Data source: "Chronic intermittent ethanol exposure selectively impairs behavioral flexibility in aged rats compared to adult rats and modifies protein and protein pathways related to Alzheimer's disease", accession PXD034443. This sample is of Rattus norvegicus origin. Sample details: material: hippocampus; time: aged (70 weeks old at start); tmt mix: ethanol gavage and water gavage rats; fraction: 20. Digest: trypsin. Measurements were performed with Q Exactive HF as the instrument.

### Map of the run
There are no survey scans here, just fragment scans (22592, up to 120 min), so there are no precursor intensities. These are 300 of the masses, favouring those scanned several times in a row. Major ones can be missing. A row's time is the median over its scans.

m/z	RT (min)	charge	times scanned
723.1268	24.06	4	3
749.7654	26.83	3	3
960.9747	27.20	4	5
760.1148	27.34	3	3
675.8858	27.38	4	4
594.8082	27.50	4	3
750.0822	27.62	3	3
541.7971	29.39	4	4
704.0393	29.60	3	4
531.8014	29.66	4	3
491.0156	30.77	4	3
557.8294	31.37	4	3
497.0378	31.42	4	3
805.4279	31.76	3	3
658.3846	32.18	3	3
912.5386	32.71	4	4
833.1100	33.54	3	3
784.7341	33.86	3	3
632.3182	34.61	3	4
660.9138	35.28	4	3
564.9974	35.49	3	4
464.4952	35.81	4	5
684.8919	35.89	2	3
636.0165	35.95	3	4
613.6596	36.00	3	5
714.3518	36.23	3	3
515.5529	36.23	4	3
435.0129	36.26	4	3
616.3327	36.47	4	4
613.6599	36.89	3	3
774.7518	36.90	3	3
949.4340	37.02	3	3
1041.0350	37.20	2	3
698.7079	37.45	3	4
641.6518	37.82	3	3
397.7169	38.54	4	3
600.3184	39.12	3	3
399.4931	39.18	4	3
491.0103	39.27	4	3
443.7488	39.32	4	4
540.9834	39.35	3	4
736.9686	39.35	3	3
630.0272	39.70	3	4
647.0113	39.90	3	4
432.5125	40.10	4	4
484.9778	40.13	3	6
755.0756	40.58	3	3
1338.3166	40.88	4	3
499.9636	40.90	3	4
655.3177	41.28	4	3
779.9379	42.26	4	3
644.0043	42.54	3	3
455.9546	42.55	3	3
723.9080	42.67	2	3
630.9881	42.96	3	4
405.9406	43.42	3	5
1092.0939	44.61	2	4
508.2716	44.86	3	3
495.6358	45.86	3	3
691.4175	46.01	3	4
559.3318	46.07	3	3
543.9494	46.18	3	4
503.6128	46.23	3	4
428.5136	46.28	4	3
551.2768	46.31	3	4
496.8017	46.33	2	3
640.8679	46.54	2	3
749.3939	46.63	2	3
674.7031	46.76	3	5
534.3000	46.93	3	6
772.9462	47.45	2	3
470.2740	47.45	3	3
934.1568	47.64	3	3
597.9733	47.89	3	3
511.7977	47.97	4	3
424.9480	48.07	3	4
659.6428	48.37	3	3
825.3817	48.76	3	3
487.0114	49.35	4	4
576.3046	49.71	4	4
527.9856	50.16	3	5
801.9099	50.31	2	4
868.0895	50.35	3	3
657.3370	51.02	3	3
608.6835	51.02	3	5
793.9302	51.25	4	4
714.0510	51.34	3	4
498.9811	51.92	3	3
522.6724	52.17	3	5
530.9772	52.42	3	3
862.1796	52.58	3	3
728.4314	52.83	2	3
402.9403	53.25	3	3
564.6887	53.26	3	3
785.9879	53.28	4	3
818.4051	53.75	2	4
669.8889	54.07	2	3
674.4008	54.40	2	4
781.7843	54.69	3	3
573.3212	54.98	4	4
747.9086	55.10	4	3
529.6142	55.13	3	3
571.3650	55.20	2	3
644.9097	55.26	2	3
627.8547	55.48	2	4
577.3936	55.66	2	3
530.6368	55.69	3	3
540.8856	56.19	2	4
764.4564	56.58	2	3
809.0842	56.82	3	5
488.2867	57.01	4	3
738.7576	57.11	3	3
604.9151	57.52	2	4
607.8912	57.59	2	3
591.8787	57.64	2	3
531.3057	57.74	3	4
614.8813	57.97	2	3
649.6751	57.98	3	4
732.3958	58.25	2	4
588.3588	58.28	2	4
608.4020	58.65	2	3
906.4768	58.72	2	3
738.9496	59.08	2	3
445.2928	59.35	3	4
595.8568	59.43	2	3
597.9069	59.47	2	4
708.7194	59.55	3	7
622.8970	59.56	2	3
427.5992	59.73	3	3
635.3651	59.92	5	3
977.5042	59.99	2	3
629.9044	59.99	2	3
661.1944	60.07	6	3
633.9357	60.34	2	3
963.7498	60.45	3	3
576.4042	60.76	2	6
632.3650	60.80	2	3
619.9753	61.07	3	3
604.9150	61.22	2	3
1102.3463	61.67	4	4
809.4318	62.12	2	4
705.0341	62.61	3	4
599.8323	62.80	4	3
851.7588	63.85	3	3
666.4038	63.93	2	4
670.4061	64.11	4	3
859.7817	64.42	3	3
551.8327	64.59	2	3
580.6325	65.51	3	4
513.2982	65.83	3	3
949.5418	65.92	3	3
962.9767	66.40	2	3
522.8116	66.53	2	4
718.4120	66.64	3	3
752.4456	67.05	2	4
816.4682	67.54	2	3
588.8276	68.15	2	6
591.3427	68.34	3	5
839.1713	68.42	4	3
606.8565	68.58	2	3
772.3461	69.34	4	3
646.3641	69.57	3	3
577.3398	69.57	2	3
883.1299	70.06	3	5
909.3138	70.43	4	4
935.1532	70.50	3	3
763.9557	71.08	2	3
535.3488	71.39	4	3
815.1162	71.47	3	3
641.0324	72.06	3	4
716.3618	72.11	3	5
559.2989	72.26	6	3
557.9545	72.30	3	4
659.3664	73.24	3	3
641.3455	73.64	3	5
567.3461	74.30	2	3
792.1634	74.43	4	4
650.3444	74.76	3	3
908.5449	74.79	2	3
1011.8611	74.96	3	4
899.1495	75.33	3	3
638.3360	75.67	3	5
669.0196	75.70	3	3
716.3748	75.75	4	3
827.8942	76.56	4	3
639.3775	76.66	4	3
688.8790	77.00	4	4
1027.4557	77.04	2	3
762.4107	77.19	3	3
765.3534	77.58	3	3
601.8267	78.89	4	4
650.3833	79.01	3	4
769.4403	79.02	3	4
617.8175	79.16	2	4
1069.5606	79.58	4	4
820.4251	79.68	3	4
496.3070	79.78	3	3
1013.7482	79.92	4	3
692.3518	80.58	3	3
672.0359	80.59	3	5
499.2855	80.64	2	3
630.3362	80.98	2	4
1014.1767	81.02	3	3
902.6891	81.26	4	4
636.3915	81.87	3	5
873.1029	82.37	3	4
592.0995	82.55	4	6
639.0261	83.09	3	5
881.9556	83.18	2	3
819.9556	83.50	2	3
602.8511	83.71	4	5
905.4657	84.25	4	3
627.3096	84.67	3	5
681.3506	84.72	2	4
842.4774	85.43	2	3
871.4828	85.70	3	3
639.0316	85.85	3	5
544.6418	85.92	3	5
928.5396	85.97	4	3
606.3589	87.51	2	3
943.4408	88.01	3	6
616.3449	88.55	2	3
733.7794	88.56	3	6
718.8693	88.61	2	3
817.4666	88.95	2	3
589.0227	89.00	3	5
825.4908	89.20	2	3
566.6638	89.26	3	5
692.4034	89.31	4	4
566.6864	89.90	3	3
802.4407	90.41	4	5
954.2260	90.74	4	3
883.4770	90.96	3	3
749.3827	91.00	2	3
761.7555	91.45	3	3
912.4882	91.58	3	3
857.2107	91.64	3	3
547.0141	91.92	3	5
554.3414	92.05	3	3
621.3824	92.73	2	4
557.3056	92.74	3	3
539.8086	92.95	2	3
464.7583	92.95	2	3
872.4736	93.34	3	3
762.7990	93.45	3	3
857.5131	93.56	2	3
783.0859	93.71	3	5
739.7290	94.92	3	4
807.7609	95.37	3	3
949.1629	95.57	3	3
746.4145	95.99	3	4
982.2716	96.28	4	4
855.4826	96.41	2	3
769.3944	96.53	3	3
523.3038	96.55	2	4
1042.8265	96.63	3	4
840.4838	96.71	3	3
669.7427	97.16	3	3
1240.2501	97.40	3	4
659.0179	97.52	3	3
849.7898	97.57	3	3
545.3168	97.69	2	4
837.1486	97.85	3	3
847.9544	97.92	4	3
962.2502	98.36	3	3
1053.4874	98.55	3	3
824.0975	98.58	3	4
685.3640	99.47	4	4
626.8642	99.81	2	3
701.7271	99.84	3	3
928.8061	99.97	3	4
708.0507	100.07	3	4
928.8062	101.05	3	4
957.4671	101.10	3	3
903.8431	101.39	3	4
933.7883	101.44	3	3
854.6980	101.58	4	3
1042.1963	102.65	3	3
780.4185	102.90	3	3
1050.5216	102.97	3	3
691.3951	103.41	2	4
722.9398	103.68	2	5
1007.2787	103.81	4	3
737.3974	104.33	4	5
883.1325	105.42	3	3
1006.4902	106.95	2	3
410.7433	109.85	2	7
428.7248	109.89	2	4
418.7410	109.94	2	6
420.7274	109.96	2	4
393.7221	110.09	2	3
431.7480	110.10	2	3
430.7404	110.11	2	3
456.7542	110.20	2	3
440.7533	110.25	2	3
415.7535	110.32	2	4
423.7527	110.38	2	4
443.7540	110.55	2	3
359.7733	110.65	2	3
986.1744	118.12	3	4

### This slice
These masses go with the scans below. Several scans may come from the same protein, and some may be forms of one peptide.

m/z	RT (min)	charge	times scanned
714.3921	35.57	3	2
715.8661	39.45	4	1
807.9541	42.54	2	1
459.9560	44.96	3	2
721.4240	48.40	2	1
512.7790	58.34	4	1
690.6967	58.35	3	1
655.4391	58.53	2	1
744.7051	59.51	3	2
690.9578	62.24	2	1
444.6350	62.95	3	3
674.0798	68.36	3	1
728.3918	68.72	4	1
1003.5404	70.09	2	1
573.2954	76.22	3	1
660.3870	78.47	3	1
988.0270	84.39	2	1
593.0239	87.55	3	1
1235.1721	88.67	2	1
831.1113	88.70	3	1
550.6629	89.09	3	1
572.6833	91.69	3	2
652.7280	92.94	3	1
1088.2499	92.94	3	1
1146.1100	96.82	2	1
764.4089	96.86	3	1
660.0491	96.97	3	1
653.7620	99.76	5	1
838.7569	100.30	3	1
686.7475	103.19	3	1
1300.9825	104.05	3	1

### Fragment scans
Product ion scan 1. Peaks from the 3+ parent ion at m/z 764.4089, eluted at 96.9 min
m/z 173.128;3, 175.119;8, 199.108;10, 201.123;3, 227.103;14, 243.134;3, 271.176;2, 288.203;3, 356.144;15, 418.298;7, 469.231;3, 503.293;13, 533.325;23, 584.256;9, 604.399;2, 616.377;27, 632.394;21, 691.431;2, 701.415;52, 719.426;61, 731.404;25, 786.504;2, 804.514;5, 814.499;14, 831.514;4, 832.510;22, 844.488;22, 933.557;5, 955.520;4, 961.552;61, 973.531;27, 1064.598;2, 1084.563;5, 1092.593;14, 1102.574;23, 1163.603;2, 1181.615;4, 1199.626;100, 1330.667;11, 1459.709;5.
Ion assignments: 173.13 is internal-SI-CO; 175.12 is y1; 199.11 is internal-PE-CO; 201.12 is internal-SI; 227.10 is internal-PE; 243.13 is internal-IE; 271.18 is y2-NH3; 288.20 is y2; 356.14 is internal-PEE; 418.30 is b1; 469.23 is internal-PEEL; 503.29 is y4; 533.33 is b2; 584.26 is internal-PEELD; 604.40 is a3; 616.38 is y5; 632.39 is b3; 691.43 is a4; 701.42 is b4-H2O; 719.43 is b4; 731.40 is y6; 804.51 is a5; 814.50 is b5-H2O; 832.51 is b5; 844.49 is y7; 933.56 is a6; 955.52 is y8-H2O; 961.55 is b6; 973.53 is y8; 1064.60 is a7; 1084.56 is y9-H2O; 1092.59 is b7; 1102.57 is y9; 1181.62 is y10-H2O; 1199.63 is y10; 1330.67 is y11; 1459.71 is y12
Hits:
1. [+304.2071]-LDVSIEMPEELDISQLR - 0.99

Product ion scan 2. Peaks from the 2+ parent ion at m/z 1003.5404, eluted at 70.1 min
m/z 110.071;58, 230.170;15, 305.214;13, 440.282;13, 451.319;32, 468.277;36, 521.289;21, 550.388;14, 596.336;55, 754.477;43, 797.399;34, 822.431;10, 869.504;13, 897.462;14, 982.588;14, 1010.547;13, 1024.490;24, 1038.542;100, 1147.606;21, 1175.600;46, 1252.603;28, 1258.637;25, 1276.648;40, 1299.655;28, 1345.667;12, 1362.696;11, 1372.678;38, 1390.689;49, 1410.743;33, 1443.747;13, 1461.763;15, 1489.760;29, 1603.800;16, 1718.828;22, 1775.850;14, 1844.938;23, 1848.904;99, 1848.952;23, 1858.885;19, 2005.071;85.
Ion assignments: 305.21 is intact tag; 440.28 is a1; 451.32 is y1; 468.28 is b1; 550.39 is y2; 596.34 is b2; 754.48 is y4; 822.43 is b4; 869.50 is y5; 982.59 is y6; 1024.49 is b6; 1252.60 is b8; 1410.74 is y10
Hits:
1. [+304.2071]-YQPESDIDGFVK[+304.2071] - 0.99

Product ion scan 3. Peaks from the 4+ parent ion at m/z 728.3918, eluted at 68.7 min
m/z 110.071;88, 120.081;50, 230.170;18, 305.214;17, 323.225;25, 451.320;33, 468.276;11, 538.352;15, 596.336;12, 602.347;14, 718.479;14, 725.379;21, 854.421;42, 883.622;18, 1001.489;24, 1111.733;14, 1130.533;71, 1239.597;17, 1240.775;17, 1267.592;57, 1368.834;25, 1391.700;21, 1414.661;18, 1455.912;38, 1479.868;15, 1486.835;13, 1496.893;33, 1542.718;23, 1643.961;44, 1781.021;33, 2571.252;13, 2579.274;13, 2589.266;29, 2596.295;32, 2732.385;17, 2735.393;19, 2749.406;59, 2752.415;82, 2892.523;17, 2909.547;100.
Ion assignments: 110.07 is imm(H); 120.08 is imm(F); 305.21 is intact tag; 451.32 is y1; 468.28 is b1; 596.34 is b2; 725.38 is b3; 854.42 is b4; 883.62 is y2; 1001.49 is b5; 1111.73 is y4; 1130.53 is b6; 1239.60 is a7; 1240.78 is y5; 1267.59 is b7; 1368.83 is y6; 1414.66 is b8; 1479.87 is y7-NH3; 1496.89 is y7; 1542.72 is b9; 1643.96 is y8; 1781.02 is y9
Hits:
1. [+304.2071]-YQEEFEHFQQELDK[+304.2071]K[+304.2071] - 0.99

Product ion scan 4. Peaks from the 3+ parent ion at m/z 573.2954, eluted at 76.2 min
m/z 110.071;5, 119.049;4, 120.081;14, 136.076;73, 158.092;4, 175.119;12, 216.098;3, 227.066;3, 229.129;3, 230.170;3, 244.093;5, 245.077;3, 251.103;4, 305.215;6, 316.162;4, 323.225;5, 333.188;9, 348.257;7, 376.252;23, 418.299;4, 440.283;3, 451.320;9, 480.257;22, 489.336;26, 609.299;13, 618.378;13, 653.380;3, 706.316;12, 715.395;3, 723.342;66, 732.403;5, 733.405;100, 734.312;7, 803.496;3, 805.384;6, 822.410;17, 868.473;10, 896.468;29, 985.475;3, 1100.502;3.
Ion assignments: 120.08 is imm(F); 136.08 is imm(Y); 158.09 is y1-NH3; 175.12 is y1; 216.10 is internal-NE-CO; 227.07 is internal-ED-H2O; 229.13 is y2-NH3; 244.09 is internal-NE; 245.08 is internal-ED; 305.22 is intact tag; 316.16 is y3-NH3; 333.19 is y3; 348.26 is a1; 376.25 is b1; 480.26 is y4; 489.34 is b2; 609.30 is y5; 618.38 is b3; 706.32 is y6-NH3; 715.40 is b4-H2O; 723.34 is y6; 733.41 is b4; 805.38 is y7-NH3; 822.41 is y7; 868.47 is a5; 896.47 is b5; 985.48 is y8; 1100.50 is y9
Hits:
1. [+304.2071]-AIEDYVNEFSAR - 0.99

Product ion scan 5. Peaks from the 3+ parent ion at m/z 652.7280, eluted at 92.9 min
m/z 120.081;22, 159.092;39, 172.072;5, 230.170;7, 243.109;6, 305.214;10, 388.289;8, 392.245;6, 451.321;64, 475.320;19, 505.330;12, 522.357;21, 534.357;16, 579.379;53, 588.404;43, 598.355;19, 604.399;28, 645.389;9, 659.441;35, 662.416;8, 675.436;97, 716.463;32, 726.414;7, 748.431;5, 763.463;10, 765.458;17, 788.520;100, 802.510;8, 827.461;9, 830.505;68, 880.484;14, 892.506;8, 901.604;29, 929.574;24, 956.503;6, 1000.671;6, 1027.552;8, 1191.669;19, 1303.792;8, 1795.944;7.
Ion assignments: 305.21 is intact tag; 392.25 is b1; 451.32 is y1; 505.33 is b2; 534.36 is y2-CH4SO; 598.36 is y2; 604.40 is b3; 662.42 is y3-CH4SO; 675.44 is b4; 726.41 is y3; 763.46 is y4-CH4SO; 788.52 is b5; 827.46 is y4; 892.51 is y5-CH4SO; 901.60 is b6; 956.50 is y5; 1000.67 is b7
Hits:
1. [+304.2071]-SLVALLVETQM[+15.9949]K[+304.2071] - 0.99

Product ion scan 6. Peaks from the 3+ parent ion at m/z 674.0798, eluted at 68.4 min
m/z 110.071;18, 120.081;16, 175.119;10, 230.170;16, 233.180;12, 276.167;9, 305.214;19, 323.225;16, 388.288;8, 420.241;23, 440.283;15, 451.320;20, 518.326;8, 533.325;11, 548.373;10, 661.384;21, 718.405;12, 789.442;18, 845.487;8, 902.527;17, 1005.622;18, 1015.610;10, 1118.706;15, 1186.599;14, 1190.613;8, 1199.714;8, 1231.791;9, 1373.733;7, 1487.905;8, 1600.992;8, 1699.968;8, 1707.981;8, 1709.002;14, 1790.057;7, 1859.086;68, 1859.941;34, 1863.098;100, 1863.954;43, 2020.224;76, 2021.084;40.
Ion assignments: none made
Hits: unidentified

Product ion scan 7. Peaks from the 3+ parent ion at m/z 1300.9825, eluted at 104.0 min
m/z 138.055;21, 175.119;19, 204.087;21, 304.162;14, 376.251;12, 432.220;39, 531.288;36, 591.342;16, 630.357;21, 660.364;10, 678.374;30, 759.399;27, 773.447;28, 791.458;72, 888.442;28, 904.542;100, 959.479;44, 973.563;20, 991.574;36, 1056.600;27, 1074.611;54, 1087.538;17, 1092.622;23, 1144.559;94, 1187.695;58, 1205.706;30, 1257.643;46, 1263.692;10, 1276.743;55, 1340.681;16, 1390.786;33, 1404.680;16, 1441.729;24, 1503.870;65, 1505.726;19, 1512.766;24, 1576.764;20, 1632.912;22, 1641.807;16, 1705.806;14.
Ion assignments: 175.12 is y1; 304.16 is y2; 376.25 is b1; 432.22 is y3; 531.29 is y4; 591.34 is b4; 630.36 is y5; 660.36 is b5-H2O; 678.37 is b5; 759.40 is y6; 773.45 is b6-H2O; 791.46 is b6; 888.44 is y7; 904.54 is b7; 959.48 is y8; 973.56 is b8-H2O; 991.57 is b8; 1074.61 is b9-H2O; 1087.54 is y9; 1092.62 is b9; 1144.56 is y10; 1187.70 is b10-H2O; 1205.71 is b10; 1257.64 is y11; 1276.74 is b11; 1340.68 is y12-CH4SO; 1390.79 is b12; 1404.68 is y12; 1441.73 is y13-CH4SO; 1503.87 is b13; 1505.73 is y13; 1512.77 is y14-CH4SO; 1576.76 is y14; 1632.91 is b14; 1641.81 is y15-CH4SO; 1705.81 is y15
Hits:
1. [+304.2071]-ASGASILSTLANLEGEETFEATM[+15.9949]LGQAEEVVQER - 0.99

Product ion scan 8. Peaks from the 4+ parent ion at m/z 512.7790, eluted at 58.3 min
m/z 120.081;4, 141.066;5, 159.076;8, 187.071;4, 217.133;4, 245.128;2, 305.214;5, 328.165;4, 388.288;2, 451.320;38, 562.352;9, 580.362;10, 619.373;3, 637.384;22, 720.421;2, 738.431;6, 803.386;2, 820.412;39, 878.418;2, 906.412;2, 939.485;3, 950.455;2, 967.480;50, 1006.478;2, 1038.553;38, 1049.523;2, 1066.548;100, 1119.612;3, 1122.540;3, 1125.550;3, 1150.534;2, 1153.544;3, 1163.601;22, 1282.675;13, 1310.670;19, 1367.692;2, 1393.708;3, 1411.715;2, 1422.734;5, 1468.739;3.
Ion assignments: 120.08 is imm(F); 141.07 is internal-TG-H2O; 159.08 is internal-TG; 187.07 is internal-GE; 217.13 is internal-PF-CO; 245.13 is internal-PF; 305.21 is intact tag; 451.32 is y1; 562.35 is y2-H2O; 580.36 is y2; 619.37 is y3-H2O; 637.38 is y3; 720.42 is y4-H2O; 738.43 is y4; 803.39 is b4-NH3; 820.41 is b4; 939.49 is a5; 950.46 is b5-NH3; 967.48 is b5; 1038.55 is a6; 1049.52 is b6-NH3; 1066.55 is b6; 1163.60 is b7; 1282.68 is a8; 1310.67 is b8; 1393.71 is b9-H2O; 1411.72 is b9; 1468.74 is b10
Hits:
1. [+304.2071]-DREDFVPFTGEK[+304.2071] - 0.99

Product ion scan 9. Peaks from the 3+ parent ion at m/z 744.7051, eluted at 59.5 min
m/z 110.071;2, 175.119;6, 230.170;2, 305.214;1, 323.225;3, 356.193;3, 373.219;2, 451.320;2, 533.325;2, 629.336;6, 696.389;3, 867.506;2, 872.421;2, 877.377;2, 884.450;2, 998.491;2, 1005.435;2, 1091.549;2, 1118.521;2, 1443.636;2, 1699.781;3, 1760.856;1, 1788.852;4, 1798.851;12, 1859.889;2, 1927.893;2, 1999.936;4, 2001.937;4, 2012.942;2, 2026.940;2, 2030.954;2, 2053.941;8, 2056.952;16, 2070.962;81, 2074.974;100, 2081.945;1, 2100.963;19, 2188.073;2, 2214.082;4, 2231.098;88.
Ion assignments: 175.12 is y1; 305.21 is intact tag; 356.19 is y3-NH3; 373.22 is y3; 533.33 is b2; 629.34 is y6; 696.39 is b3; 877.38 is y9-NH3; 884.45 is b5; 998.49 is b6; 1005.44 is y10-NH3; 1118.52 is y11-NH3; 1699.78 is y16; 1760.86 is a14; 1788.85 is b14; 1798.85 is y17; 1859.89 is b15
Hits:
1. [+304.2071]-EVYMGNVIQGGEGQAPTR + a sodium ion in place of a proton (+21.982 Da) (site open) - 0.40

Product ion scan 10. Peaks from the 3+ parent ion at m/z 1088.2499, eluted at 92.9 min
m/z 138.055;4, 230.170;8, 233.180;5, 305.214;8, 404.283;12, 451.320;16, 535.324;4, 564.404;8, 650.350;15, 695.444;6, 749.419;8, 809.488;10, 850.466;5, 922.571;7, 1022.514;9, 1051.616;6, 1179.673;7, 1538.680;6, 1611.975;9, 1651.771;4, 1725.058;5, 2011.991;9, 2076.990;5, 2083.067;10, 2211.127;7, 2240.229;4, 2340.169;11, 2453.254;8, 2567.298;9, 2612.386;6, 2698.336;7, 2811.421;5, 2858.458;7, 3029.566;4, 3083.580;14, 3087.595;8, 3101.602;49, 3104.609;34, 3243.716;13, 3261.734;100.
Ion assignments: 305.21 is intact tag; 404.28 is b1; 451.32 is y1; 535.32 is b2; 564.40 is y2; 650.35 is b3; 695.44 is y3; 749.42 is b4; 809.49 is y4; 850.47 is b5; 922.57 is y5; 1022.51 is b7; 1051.62 is y6; 1179.67 is y7; 1538.68 is b11; 1611.98 is y8; 1651.77 is b12; 1725.06 is y9
Hits:
1. [+304.2071]-VMDVTGDEEEEIK[+304.2071]QEINMLK[+304.2071] - 0.99

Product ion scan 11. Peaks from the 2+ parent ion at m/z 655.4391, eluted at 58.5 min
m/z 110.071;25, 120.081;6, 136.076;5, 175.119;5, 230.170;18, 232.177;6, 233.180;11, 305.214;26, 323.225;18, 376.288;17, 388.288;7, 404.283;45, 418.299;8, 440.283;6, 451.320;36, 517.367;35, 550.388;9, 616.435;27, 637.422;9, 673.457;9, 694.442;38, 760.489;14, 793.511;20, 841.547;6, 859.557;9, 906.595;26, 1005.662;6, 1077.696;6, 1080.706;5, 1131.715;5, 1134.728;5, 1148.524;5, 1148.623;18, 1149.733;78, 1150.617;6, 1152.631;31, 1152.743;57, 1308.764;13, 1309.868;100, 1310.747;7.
Ion assignments: 305.21 is intact tag; 376.29 is a1; 404.28 is b1; 451.32 is y1; 517.37 is b2; 550.39 is y2; 616.44 is b3; 637.42 is y3; 673.46 is b4; 694.44 is y4; 760.49 is b5; 793.51 is y5; 841.55 is b6-H2O; 859.56 is b6; 906.60 is y6; 1309.87 is parent
Hits:
1. [+304.2071]-VLVGSVK[+304.2071] - 0.90
2. [+304.2071]-VIVGSVK[+304.2071] - 0.10

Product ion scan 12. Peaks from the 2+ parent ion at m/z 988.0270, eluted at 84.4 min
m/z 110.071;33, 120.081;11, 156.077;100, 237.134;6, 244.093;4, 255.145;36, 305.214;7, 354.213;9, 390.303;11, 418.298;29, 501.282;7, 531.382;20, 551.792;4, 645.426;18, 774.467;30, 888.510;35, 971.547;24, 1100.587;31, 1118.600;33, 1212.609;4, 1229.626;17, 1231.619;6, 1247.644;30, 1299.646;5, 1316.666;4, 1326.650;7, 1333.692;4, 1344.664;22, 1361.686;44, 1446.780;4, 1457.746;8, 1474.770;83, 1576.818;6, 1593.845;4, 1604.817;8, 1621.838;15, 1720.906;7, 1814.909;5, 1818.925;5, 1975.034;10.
Ion assignments: 110.07 is imm(H); 120.08 is imm(F); 156.08 is y1; 237.13 is y2-H2O; 244.09 is internal-NE; 255.15 is y2; 305.21 is intact tag; 354.21 is y3; 390.30 is a1; 418.30 is b1; 501.28 is y4; 531.38 is b2; 645.43 is b3; 774.47 is b4; 888.51 is b5; 971.55 is b6-H2O; 1100.59 is b7-H2O; 1118.60 is b7; 1229.63 is b8-H2O; 1247.64 is b8; 1333.69 is a9; 1344.66 is b9-NH3; 1361.69 is b9; 1446.78 is a10; 1457.75 is b10-NH3; 1474.77 is b10; 1593.85 is a11; 1604.82 is b11-NH3; 1621.84 is b11; 1720.91 is b12; 1975.03 is parent
Hits:
1. [+304.2071]-ILNENTEENLFVVH - 0.99

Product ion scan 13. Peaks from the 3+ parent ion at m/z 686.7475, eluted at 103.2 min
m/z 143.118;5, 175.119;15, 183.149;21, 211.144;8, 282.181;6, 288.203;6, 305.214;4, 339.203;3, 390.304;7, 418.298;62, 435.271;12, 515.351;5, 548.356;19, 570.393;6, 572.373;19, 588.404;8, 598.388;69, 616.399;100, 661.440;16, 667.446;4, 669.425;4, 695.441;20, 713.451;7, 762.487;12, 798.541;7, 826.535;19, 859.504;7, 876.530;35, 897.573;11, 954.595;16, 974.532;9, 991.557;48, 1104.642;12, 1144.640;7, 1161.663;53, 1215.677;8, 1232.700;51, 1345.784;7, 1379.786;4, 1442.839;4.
Ion assignments: 175.12 is y1; 183.15 is internal-PI-CO; 211.14 is internal-PI; 282.18 is internal-PIA; 288.20 is y2; 305.21 is intact tag; 339.20 is internal-PIAG; 390.30 is a1; 418.30 is b1; 435.27 is y3; 515.35 is b2; 548.36 is y4; 588.40 is a3; 598.39 is b3-H2O; 616.40 is b3; 661.44 is y5; 695.44 is b4-H2O; 713.45 is b4; 762.49 is y6; 798.54 is a5; 826.54 is b5; 859.50 is y7-NH3; 876.53 is y7; 897.57 is b6; 954.60 is b7; 974.53 is y8-NH3; 991.56 is y8; 1104.64 is y9; 1144.64 is y10-NH3; 1161.66 is y10; 1215.68 is y11-NH3; 1232.70 is y11; 1345.78 is y12; 1379.79 is b11-H2O; 1442.84 is y13
Hits:
1. [+304.2071]-LPTPIAGLDNTILFLR - 0.99

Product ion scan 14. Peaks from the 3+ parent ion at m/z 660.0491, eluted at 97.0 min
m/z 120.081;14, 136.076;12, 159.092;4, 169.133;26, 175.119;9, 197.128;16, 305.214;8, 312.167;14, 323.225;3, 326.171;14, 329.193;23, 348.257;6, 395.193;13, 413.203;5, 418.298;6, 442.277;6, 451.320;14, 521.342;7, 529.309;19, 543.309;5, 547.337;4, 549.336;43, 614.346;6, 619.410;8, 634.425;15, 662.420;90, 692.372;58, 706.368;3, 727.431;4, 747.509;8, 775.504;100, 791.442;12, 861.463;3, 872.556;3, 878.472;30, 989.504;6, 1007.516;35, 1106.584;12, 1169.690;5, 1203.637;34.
Ion assignments: 120.08 is imm(F); 136.08 is imm(Y); 169.13 is internal-PV-CO; 175.12 is y1; 197.13 is internal-PV; 305.21 is intact tag; 312.17 is y3-NH3; 326.17 is internal-PVE; 329.19 is y3; 413.20 is internal-PVES; 442.28 is y4; 521.34 is a2; 529.31 is y5; 549.34 is b2; 634.43 is a3; 662.42 is b3; 692.37 is y6; 747.51 is a4; 775.50 is b4; 791.44 is y7; 872.56 is b5; 878.47 is y8; 989.50 is y9-H2O; 1007.52 is y9; 1106.58 is y10; 1169.69 is b8-H2O; 1203.64 is y11
Hits:
1. [+304.2071]-PFLLPVESVYSIPGR - 0.99

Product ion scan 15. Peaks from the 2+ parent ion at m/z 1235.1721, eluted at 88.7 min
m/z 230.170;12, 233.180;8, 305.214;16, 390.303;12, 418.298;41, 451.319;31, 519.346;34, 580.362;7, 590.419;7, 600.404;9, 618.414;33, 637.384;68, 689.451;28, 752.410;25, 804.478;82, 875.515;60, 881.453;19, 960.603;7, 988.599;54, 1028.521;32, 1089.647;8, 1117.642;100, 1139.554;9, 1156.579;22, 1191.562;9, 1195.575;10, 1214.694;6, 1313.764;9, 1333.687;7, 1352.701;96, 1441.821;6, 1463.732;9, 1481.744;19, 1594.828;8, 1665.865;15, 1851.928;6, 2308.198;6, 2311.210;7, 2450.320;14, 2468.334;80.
Ion assignments: 305.21 is intact tag; 390.30 is a1; 418.30 is b1; 451.32 is y1; 519.35 is b2; 580.36 is y2; 590.42 is a3; 600.40 is b3-H2O; 618.41 is b3; 637.38 is y3; 689.45 is b4; 752.41 is y4; 804.48 is b5; 875.52 is b6; 881.45 is y5; 960.60 is a7; 988.60 is b7; 1028.52 is y6; 1089.65 is a8; 1117.64 is b8; 1139.55 is y7-NH3; 1156.58 is y7; 1214.69 is b9; 1313.76 is b10; 1352.70 is y9; 1441.82 is b11; 1463.73 is y10-H2O; 1481.74 is y10; 1594.83 is y11; 1665.87 is y12; 1851.93 is y14
Hits:
1. [+304.2071]-LTVADALEPVQFEDGEK[+304.2071] - 0.99

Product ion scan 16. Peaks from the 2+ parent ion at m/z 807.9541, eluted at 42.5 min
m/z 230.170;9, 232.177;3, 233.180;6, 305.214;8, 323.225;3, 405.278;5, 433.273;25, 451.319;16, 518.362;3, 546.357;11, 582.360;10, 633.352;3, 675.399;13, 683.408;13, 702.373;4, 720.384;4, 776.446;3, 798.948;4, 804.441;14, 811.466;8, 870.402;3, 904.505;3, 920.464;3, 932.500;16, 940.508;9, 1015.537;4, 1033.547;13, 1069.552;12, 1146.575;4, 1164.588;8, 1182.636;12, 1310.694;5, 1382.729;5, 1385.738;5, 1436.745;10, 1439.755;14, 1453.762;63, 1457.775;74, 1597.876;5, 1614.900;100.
Ion assignments: 305.21 is intact tag; 405.28 is a1; 433.27 is b1; 451.32 is y1; 518.36 is a2; 546.36 is b2; 582.36 is y2; 675.40 is b3; 683.41 is y3; 776.45 is a4; 798.95 is parent-H2O++; 804.44 is b4; 811.47 is y4; 904.51 is a5; 932.50 is b5; 940.51 is y5; 1015.54 is b6-H2O; 1033.55 is b6; 1069.55 is y6; 1146.58 is b7-H2O; 1164.59 is b7; 1182.64 is y7; 1614.90 is parent
Hits:
1. [+304.2071]-QIEEQTMK[+304.2071] - 0.99

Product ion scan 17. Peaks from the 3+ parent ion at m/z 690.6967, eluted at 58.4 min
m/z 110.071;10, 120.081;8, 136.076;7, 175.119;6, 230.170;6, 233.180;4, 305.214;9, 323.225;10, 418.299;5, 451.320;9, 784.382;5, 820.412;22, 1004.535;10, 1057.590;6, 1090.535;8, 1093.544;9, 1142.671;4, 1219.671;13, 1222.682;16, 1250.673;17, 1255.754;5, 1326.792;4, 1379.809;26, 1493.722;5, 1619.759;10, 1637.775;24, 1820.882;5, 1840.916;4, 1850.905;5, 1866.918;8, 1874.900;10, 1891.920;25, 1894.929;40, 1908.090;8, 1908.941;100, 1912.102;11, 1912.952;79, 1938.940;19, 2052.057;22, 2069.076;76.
Ion assignments: none made
Hits: no peptide assigned

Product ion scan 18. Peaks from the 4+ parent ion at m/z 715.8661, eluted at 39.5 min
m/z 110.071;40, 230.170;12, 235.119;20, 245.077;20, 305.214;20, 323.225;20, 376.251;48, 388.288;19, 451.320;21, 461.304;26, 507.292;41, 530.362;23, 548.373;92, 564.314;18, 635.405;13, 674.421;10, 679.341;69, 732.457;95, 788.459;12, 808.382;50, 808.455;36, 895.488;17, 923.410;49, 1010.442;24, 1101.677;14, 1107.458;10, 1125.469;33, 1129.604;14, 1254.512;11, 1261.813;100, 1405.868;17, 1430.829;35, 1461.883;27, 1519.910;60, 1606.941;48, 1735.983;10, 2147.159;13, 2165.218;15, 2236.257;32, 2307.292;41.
Ion assignments: 245.08 is internal-DE; 305.21 is intact tag; 376.25 is b1; 451.32 is y1; 507.29 is b2; 530.36 is y2-H2O; 548.37 is y2; 564.31 is b3; 635.41 is y3; 679.34 is b4; 732.46 is y4; 808.38 is b5; 923.41 is b6; 1010.44 is b7; 1107.46 is b8-H2O; 1125.47 is b8; 1254.51 is b9; 1261.81 is y6; 1405.87 is y8; 1519.91 is y10; 1606.94 is y11; 1735.98 is y12
Hits:
1. [+304.2071]-AMGDEDSDESGGGSPK[+304.2071]PSPK[+304.2071] - 0.99

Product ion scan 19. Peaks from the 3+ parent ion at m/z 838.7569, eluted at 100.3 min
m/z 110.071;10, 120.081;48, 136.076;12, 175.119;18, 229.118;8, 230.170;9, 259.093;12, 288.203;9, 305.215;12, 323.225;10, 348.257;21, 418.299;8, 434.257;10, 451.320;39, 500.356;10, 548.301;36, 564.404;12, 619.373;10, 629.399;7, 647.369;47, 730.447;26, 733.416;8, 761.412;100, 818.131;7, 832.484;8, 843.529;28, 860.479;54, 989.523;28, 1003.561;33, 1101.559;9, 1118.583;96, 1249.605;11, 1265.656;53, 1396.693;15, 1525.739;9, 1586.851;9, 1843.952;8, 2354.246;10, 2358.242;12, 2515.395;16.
Ion assignments: 120.08 is imm(F); 175.12 is y1; 229.12 is internal-VE; 259.09 is internal-EE; 288.20 is y2; 305.22 is intact tag; 434.26 is b1; 500.36 is y4; 548.30 is b2; 619.37 is a3; 629.40 is y5; 647.37 is b3; 730.45 is y6; 733.42 is a4; 761.41 is b4; 832.48 is a5; 843.53 is y7; 860.48 is b5; 989.52 is b6; 1003.56 is y8; 1249.61 is b8; 1265.66 is y10; 1525.74 is y12
Hits:
1. [+304.2071]-ENVNVEEMFN[+0.9840]C[+57.0215]ITELVLR - 0.99

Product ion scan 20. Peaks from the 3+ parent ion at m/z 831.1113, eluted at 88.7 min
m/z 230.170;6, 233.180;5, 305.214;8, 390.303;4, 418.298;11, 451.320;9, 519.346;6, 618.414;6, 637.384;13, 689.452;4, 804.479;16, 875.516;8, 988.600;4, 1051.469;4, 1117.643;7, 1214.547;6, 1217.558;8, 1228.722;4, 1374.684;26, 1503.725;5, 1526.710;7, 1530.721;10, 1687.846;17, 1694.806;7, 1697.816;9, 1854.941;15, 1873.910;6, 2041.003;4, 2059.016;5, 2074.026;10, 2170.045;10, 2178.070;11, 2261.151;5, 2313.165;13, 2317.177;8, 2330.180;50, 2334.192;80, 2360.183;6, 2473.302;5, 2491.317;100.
Ion assignments: none made
Hits: not identified

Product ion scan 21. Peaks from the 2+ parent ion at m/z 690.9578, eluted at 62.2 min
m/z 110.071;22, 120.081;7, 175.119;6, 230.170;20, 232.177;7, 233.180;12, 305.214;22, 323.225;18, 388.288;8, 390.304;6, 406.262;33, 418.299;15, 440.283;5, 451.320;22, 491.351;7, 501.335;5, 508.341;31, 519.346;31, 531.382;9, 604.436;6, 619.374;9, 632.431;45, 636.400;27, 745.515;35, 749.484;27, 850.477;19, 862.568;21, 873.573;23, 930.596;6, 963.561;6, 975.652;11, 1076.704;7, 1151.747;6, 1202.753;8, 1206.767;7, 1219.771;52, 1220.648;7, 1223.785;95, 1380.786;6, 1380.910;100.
Ion assignments: 305.21 is intact tag; 390.30 is a1; 418.30 is b1; 451.32 is y1; 491.35 is a2; 501.34 is b2-H2O; 519.35 is b2; 604.44 is a3; 619.37 is y3-NH3; 632.43 is b3; 636.40 is y3; 745.52 is b4; 749.48 is y4; 862.57 is y5; 930.60 is b6; 1380.91 is parent
Hits:
1. [+304.2071]-LTLLNAK[+304.2071] - 0.80

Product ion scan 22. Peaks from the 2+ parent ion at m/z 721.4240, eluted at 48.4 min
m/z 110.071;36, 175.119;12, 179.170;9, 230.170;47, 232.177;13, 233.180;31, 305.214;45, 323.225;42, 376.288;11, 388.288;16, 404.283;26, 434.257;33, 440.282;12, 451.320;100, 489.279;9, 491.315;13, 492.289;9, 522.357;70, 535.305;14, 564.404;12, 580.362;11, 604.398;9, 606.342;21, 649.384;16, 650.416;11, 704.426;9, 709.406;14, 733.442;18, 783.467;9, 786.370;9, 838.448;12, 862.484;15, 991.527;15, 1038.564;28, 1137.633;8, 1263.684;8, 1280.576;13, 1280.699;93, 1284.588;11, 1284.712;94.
Ion assignments: 305.21 is intact tag; 376.29 is a1; 404.28 is b1; 451.32 is y1; 491.32 is b2; 580.36 is y2; 604.40 is b3; 709.41 is y3; 733.44 is b4; 838.45 is y4; 862.48 is b5; 991.53 is b6; 1038.56 is y6
Hits:
1. [+304.2071]-VSLEEEK[+304.2071] - 0.99

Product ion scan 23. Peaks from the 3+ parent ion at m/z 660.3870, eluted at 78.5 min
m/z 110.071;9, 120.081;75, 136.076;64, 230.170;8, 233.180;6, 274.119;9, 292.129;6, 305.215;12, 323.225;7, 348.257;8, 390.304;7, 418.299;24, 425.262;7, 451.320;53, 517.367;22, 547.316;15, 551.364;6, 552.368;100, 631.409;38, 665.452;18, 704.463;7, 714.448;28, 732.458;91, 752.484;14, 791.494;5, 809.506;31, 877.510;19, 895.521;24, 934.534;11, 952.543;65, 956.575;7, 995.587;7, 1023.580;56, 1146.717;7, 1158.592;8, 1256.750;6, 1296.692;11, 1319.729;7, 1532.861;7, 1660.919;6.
Ion assignments: 120.08 is imm(F); 136.08 is imm(Y); 292.13 is internal-YGA; 305.22 is intact tag; 390.30 is a1; 418.30 is b1; 451.32 is y1; 517.37 is b2; 552.37 is y2; 631.41 is b3; 665.45 is y3; 704.46 is a4; 714.45 is b4-H2O; 732.46 is b4; 752.48 is y4; 791.49 is y5-H2O; 809.51 is y5; 877.51 is b5-H2O; 895.52 is b5; 934.53 is b6-H2O; 952.54 is b6; 956.58 is y6; 995.59 is a7; 1023.58 is b7; 1296.69 is b10-H2O
Hits:
1. [+304.2071]-IVNTYGAFGSITK[+304.2071] - 0.99

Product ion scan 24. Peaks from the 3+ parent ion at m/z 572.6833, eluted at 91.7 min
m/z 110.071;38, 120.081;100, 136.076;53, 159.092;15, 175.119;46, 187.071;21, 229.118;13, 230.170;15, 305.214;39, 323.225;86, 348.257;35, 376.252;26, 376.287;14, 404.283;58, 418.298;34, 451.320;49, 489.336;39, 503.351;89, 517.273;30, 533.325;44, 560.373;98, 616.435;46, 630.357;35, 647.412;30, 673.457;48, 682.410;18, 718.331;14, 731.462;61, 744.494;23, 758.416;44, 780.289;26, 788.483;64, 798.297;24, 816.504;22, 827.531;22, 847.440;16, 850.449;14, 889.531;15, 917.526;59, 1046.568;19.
Ion assignments: 175.12 is y1; 305.21 is intact tag; 348.26 is a1; 376.25 is b1; 489.34 is b2; 517.27 is y4; 560.37 is b3; 630.36 is y5; 673.46 is b4; 744.49 is b5; 758.42 is y6; 827.53 is b6-H2O
Hits:
1. [+304.2071]-AIALATLQIINDR - 0.99

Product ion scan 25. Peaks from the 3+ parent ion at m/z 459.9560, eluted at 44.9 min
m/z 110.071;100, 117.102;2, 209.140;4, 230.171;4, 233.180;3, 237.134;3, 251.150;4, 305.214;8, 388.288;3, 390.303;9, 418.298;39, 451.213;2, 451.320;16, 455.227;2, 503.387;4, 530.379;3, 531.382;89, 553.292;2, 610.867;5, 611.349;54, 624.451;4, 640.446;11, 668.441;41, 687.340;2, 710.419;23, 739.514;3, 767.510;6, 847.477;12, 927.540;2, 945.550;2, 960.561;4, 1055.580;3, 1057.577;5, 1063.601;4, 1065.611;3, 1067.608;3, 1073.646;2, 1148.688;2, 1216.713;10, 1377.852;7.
Ion assignments: none made
Hits: unknown

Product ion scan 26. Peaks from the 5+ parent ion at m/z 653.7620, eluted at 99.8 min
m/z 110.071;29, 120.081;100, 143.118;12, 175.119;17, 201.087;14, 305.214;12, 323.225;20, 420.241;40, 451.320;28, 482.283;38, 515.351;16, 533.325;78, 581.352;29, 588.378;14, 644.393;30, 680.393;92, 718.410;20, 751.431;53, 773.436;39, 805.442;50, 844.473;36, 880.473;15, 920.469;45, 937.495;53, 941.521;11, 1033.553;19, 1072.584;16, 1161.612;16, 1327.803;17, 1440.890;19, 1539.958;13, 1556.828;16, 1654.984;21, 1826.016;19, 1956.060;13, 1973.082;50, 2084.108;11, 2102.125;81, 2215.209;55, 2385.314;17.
Ion assignments: 110.07 is imm(H); 120.08 is imm(F); 175.12 is y1; 201.09 is internal-AE; 305.21 is intact tag; 420.24 is b1; 482.28 is y4; 533.33 is b2; 581.35 is y5; 680.39 is b3; 718.41 is y6; 751.43 is b4; 805.44 is y7; 880.47 is b5; 920.47 is y8; 937.50 is b6; 1033.55 is y9; 1161.61 is y10; 1556.83 is y14; 1826.02 is y16; 1956.06 is y17-NH3; 1973.08 is y17; 2084.11 is y18-H2O; 2102.13 is y18; 2215.21 is y19; 2385.31 is y21
Hits:
1. [+304.2071]-DLFAEGLLEFLRPAVQQLDSHVHAVR - 0.99

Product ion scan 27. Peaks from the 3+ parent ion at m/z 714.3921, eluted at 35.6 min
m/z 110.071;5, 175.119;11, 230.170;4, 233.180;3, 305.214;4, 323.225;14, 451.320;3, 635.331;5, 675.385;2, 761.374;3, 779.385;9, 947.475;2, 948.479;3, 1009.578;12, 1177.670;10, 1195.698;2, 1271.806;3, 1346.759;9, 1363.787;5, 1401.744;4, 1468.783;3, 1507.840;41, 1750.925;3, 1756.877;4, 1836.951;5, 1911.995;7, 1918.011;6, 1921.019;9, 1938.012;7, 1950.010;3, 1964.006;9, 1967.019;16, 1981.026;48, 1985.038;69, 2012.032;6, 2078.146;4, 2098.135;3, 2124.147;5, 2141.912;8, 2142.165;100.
Ion assignments: 175.12 is y1; 305.21 is intact tag; 635.33 is b3; 761.37 is b5-H2O; 779.39 is b5; 947.48 is b7; 1009.58 is y9-NH3; 1177.67 is y11-NH3; 1836.95 is b16-NH3; 1950.01 is b17-NH3
Hits:
1. [+304.2071]-SQDGSPAPAPVRPSTTLR - 0.60

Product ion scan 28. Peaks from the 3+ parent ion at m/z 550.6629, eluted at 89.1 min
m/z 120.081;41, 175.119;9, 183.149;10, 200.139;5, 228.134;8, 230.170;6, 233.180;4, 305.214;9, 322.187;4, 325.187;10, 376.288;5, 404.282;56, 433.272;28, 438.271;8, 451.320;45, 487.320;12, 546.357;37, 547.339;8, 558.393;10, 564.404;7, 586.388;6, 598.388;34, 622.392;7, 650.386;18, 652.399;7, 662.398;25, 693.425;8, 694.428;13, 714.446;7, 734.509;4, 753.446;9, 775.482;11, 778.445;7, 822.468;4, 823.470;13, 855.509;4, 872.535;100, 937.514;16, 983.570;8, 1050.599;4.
Ion assignments: 120.08 is imm(F); 175.12 is y1; 200.14 is internal-VQ-CO; 228.13 is internal-VQ; 305.21 is intact tag; 322.19 is y2; 325.19 is internal-VQP; 376.29 is a1; 404.28 is b1; 438.27 is internal-VQPI; 487.32 is b2-CH4SO; 586.39 is b3-CH4SO; 622.39 is a3; 650.39 is b3; 662.40 is y5; 714.45 is b4-CH4SO; 775.48 is y6; 778.45 is b4; 855.51 is y7-NH3; 872.54 is y7; 983.57 is y8-NH3
Hits:
1. [+304.2071]-VM[+15.9949]VQPINLIFR - 0.99

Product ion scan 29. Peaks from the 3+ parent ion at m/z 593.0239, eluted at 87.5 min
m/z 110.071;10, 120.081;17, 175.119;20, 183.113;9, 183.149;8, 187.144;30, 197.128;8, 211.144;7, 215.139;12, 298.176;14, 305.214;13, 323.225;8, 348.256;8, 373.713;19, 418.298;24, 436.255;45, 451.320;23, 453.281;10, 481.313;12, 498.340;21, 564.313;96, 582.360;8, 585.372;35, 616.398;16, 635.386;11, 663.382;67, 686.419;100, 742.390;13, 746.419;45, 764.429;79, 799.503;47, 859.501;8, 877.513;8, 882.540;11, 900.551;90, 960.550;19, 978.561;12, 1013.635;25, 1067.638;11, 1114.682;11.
Ion assignments: 175.12 is y1; 183.15 is internal-PI-CO; 187.14 is internal-TI-CO; 197.13 is internal-TI-H2O; 211.14 is internal-PI; 215.14 is internal-TI; 298.18 is internal-SPI; 305.21 is intact tag; 436.26 is b1; 481.31 is y4-NH3; 498.34 is y4; 564.31 is b2; 585.37 is y5; 635.39 is a3; 663.38 is b3; 686.42 is y6; 746.42 is b4-H2O; 764.43 is b4; 799.50 is y7; 859.50 is b5-H2O; 877.51 is b5; 882.54 is y8-H2O; 900.55 is y8; 960.55 is b6-H2O; 978.56 is b6; 1013.64 is y9; 1114.68 is y10
Hits:
1. [+304.2071]-MQVTITLTSPIIR - 0.99

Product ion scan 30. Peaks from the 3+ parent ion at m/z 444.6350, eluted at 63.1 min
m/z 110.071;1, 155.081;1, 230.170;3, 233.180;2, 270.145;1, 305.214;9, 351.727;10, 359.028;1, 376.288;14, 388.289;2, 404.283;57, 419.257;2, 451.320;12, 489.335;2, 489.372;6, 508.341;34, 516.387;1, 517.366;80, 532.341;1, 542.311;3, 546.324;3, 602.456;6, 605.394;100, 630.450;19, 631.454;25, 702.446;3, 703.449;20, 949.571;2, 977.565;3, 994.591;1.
Ion assignments: 155.08 is internal-PG; 305.21 is intact tag; 351.73 is y4++; 376.29 is a1; 404.28 is b1; 451.32 is y1; 489.37 is a2; 508.34 is y2; 517.37 is b2; 602.46 is a3; 605.39 is y3; 630.45 is b3; 702.45 is y4
Hits:
1. [+304.2071]-VILPPGK[+304.2071] - 0.99

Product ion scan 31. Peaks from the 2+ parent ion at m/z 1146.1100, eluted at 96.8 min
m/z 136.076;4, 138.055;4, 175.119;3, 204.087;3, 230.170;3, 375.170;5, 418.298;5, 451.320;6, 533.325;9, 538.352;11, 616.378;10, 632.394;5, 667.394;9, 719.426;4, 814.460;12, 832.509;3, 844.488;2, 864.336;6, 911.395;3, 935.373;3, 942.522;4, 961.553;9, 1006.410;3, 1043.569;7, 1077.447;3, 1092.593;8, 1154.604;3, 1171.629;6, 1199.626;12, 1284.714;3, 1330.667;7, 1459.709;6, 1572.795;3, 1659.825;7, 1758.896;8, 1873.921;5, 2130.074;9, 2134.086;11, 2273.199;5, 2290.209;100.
Same neutral mass as scan 1, at another charge and at about the same time. Recurring here: scan 1's b6, b7, y1, y5, y7, y10, y11 and y12.
Ion assignments: 175.12 is y1; 418.30 is b1; 533.33 is b2; 616.38 is y5; 632.39 is b3; 719.43 is b4; 832.51 is b5; 844.49 is y7; 961.55 is b6; 1092.59 is b7; 1171.63 is b8-H2O; 1199.63 is y10; 1330.67 is y11; 1459.71 is y12; 1572.80 is y13; 1659.83 is y14; 1758.90 is y15; 1873.92 is y16
Hits:
1. [+304.2071]-LDVSIEMPEELDISQLR - 0.99

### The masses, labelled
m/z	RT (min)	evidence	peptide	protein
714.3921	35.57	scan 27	[+304.2071]-SQDGSPAPAPVRPSTTLR (uncertain)	Cul9, if the peptide is right
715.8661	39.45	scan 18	[+304.2071]-AMGDEDSDESGGGSPK[+304.2071]PSPK[+304.2071]	Dlgap4
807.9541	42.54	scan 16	[+304.2071]-QIEEQTMK[+304.2071]	Rdx
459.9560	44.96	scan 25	not assigned	-
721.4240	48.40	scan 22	[+304.2071]-VSLEEEK[+304.2071]	Cul9
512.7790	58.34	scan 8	[+304.2071]-DREDFVPFTGEK[+304.2071]	Tmod2
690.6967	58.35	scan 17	not assigned	-
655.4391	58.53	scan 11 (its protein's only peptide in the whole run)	[+304.2071]-VLVGSVK[+304.2071]	Plekha7 (rests on one peptide)
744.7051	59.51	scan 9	[+304.2071]-EVYMGNVIQGGEGQAPTR plus a sodium ion in place of a proton (+21.982 Da), site not determined (only a guess)	Acat1, if the peptide is right
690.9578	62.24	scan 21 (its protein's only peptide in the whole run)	[+304.2071]-LTLLNAK[+304.2071] (uncertain)	Ogn, if the peptide is right (rests on one peptide)
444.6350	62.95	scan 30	[+304.2071]-VILPPGK[+304.2071]	Tufm
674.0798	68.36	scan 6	not assigned	-
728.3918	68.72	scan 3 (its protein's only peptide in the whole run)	[+304.2071]-YQEEFEHFQQELDK[+304.2071]K[+304.2071]	Lman1 (rests on one peptide)
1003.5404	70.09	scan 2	[+304.2071]-YQPESDIDGFVK[+304.2071]	Slc7a14
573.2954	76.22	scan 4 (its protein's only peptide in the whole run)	[+304.2071]-AIEDYVNEFSAR	C9 (rests on one peptide)
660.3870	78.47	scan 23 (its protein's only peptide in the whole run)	[+304.2071]-IVNTYGAFGSITK[+304.2071]	Lipase maturation factor (A6HD36) (rests on one peptide)
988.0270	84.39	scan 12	[+304.2071]-ILNENTEENLFVVH	Ermn
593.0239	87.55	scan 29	[+304.2071]-MQVTITLTSPIIR	Zfr
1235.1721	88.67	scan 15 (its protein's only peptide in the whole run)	[+304.2071]-LTVADALEPVQFEDGEK[+304.2071]	Prkar1b (rests on one peptide)
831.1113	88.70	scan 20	not assigned	-
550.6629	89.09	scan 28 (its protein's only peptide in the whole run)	[+304.2071]-VM[+15.9949]VQPINLIFR	Snrpe (rests on one peptide)
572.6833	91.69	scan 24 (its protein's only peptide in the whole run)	[+304.2071]-AIALATLQIINDR	Ext2 (rests on one peptide)
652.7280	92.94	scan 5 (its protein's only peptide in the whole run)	[+304.2071]-SLVALLVETQM[+15.9949]K[+304.2071]	Smarcc2 (rests on one peptide)
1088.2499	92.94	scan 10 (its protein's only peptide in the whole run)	[+304.2071]-VMDVTGDEEEEIK[+304.2071]QEINMLK[+304.2071]	Tnik (rests on one peptide)
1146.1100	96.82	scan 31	[+304.2071]-LDVSIEMPEELDISQLR	Usp5
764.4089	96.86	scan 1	[+304.2071]-LDVSIEMPEELDISQLR	Usp5
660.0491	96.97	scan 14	[+304.2071]-PFLLPVESVYSIPGR	Tufm
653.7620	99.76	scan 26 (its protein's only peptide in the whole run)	[+304.2071]-DLFAEGLLEFLRPAVQQLDSHVHAVR	Snapin (rests on one peptide)
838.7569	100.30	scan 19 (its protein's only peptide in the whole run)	[+304.2071]-ENVNVEEMFN[+0.9840]C[+57.0215]ITELVLR	Rab35 (rests on one peptide)
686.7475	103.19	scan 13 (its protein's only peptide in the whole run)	[+304.2071]-LPTPIAGLDNTILFLR	Limch1 (rests on one peptide)
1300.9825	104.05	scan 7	[+304.2071]-ASGASILSTLANLEGEETFEATM[+15.9949]LGQAEEVVQER	Tcp1

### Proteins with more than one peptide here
- Scans 14 and 30: 2 peptides of Elongation factor Tu, mitochondrial (Tufm, P85834). These scans cover residues 257-271 and 389-395 of its 452 residues.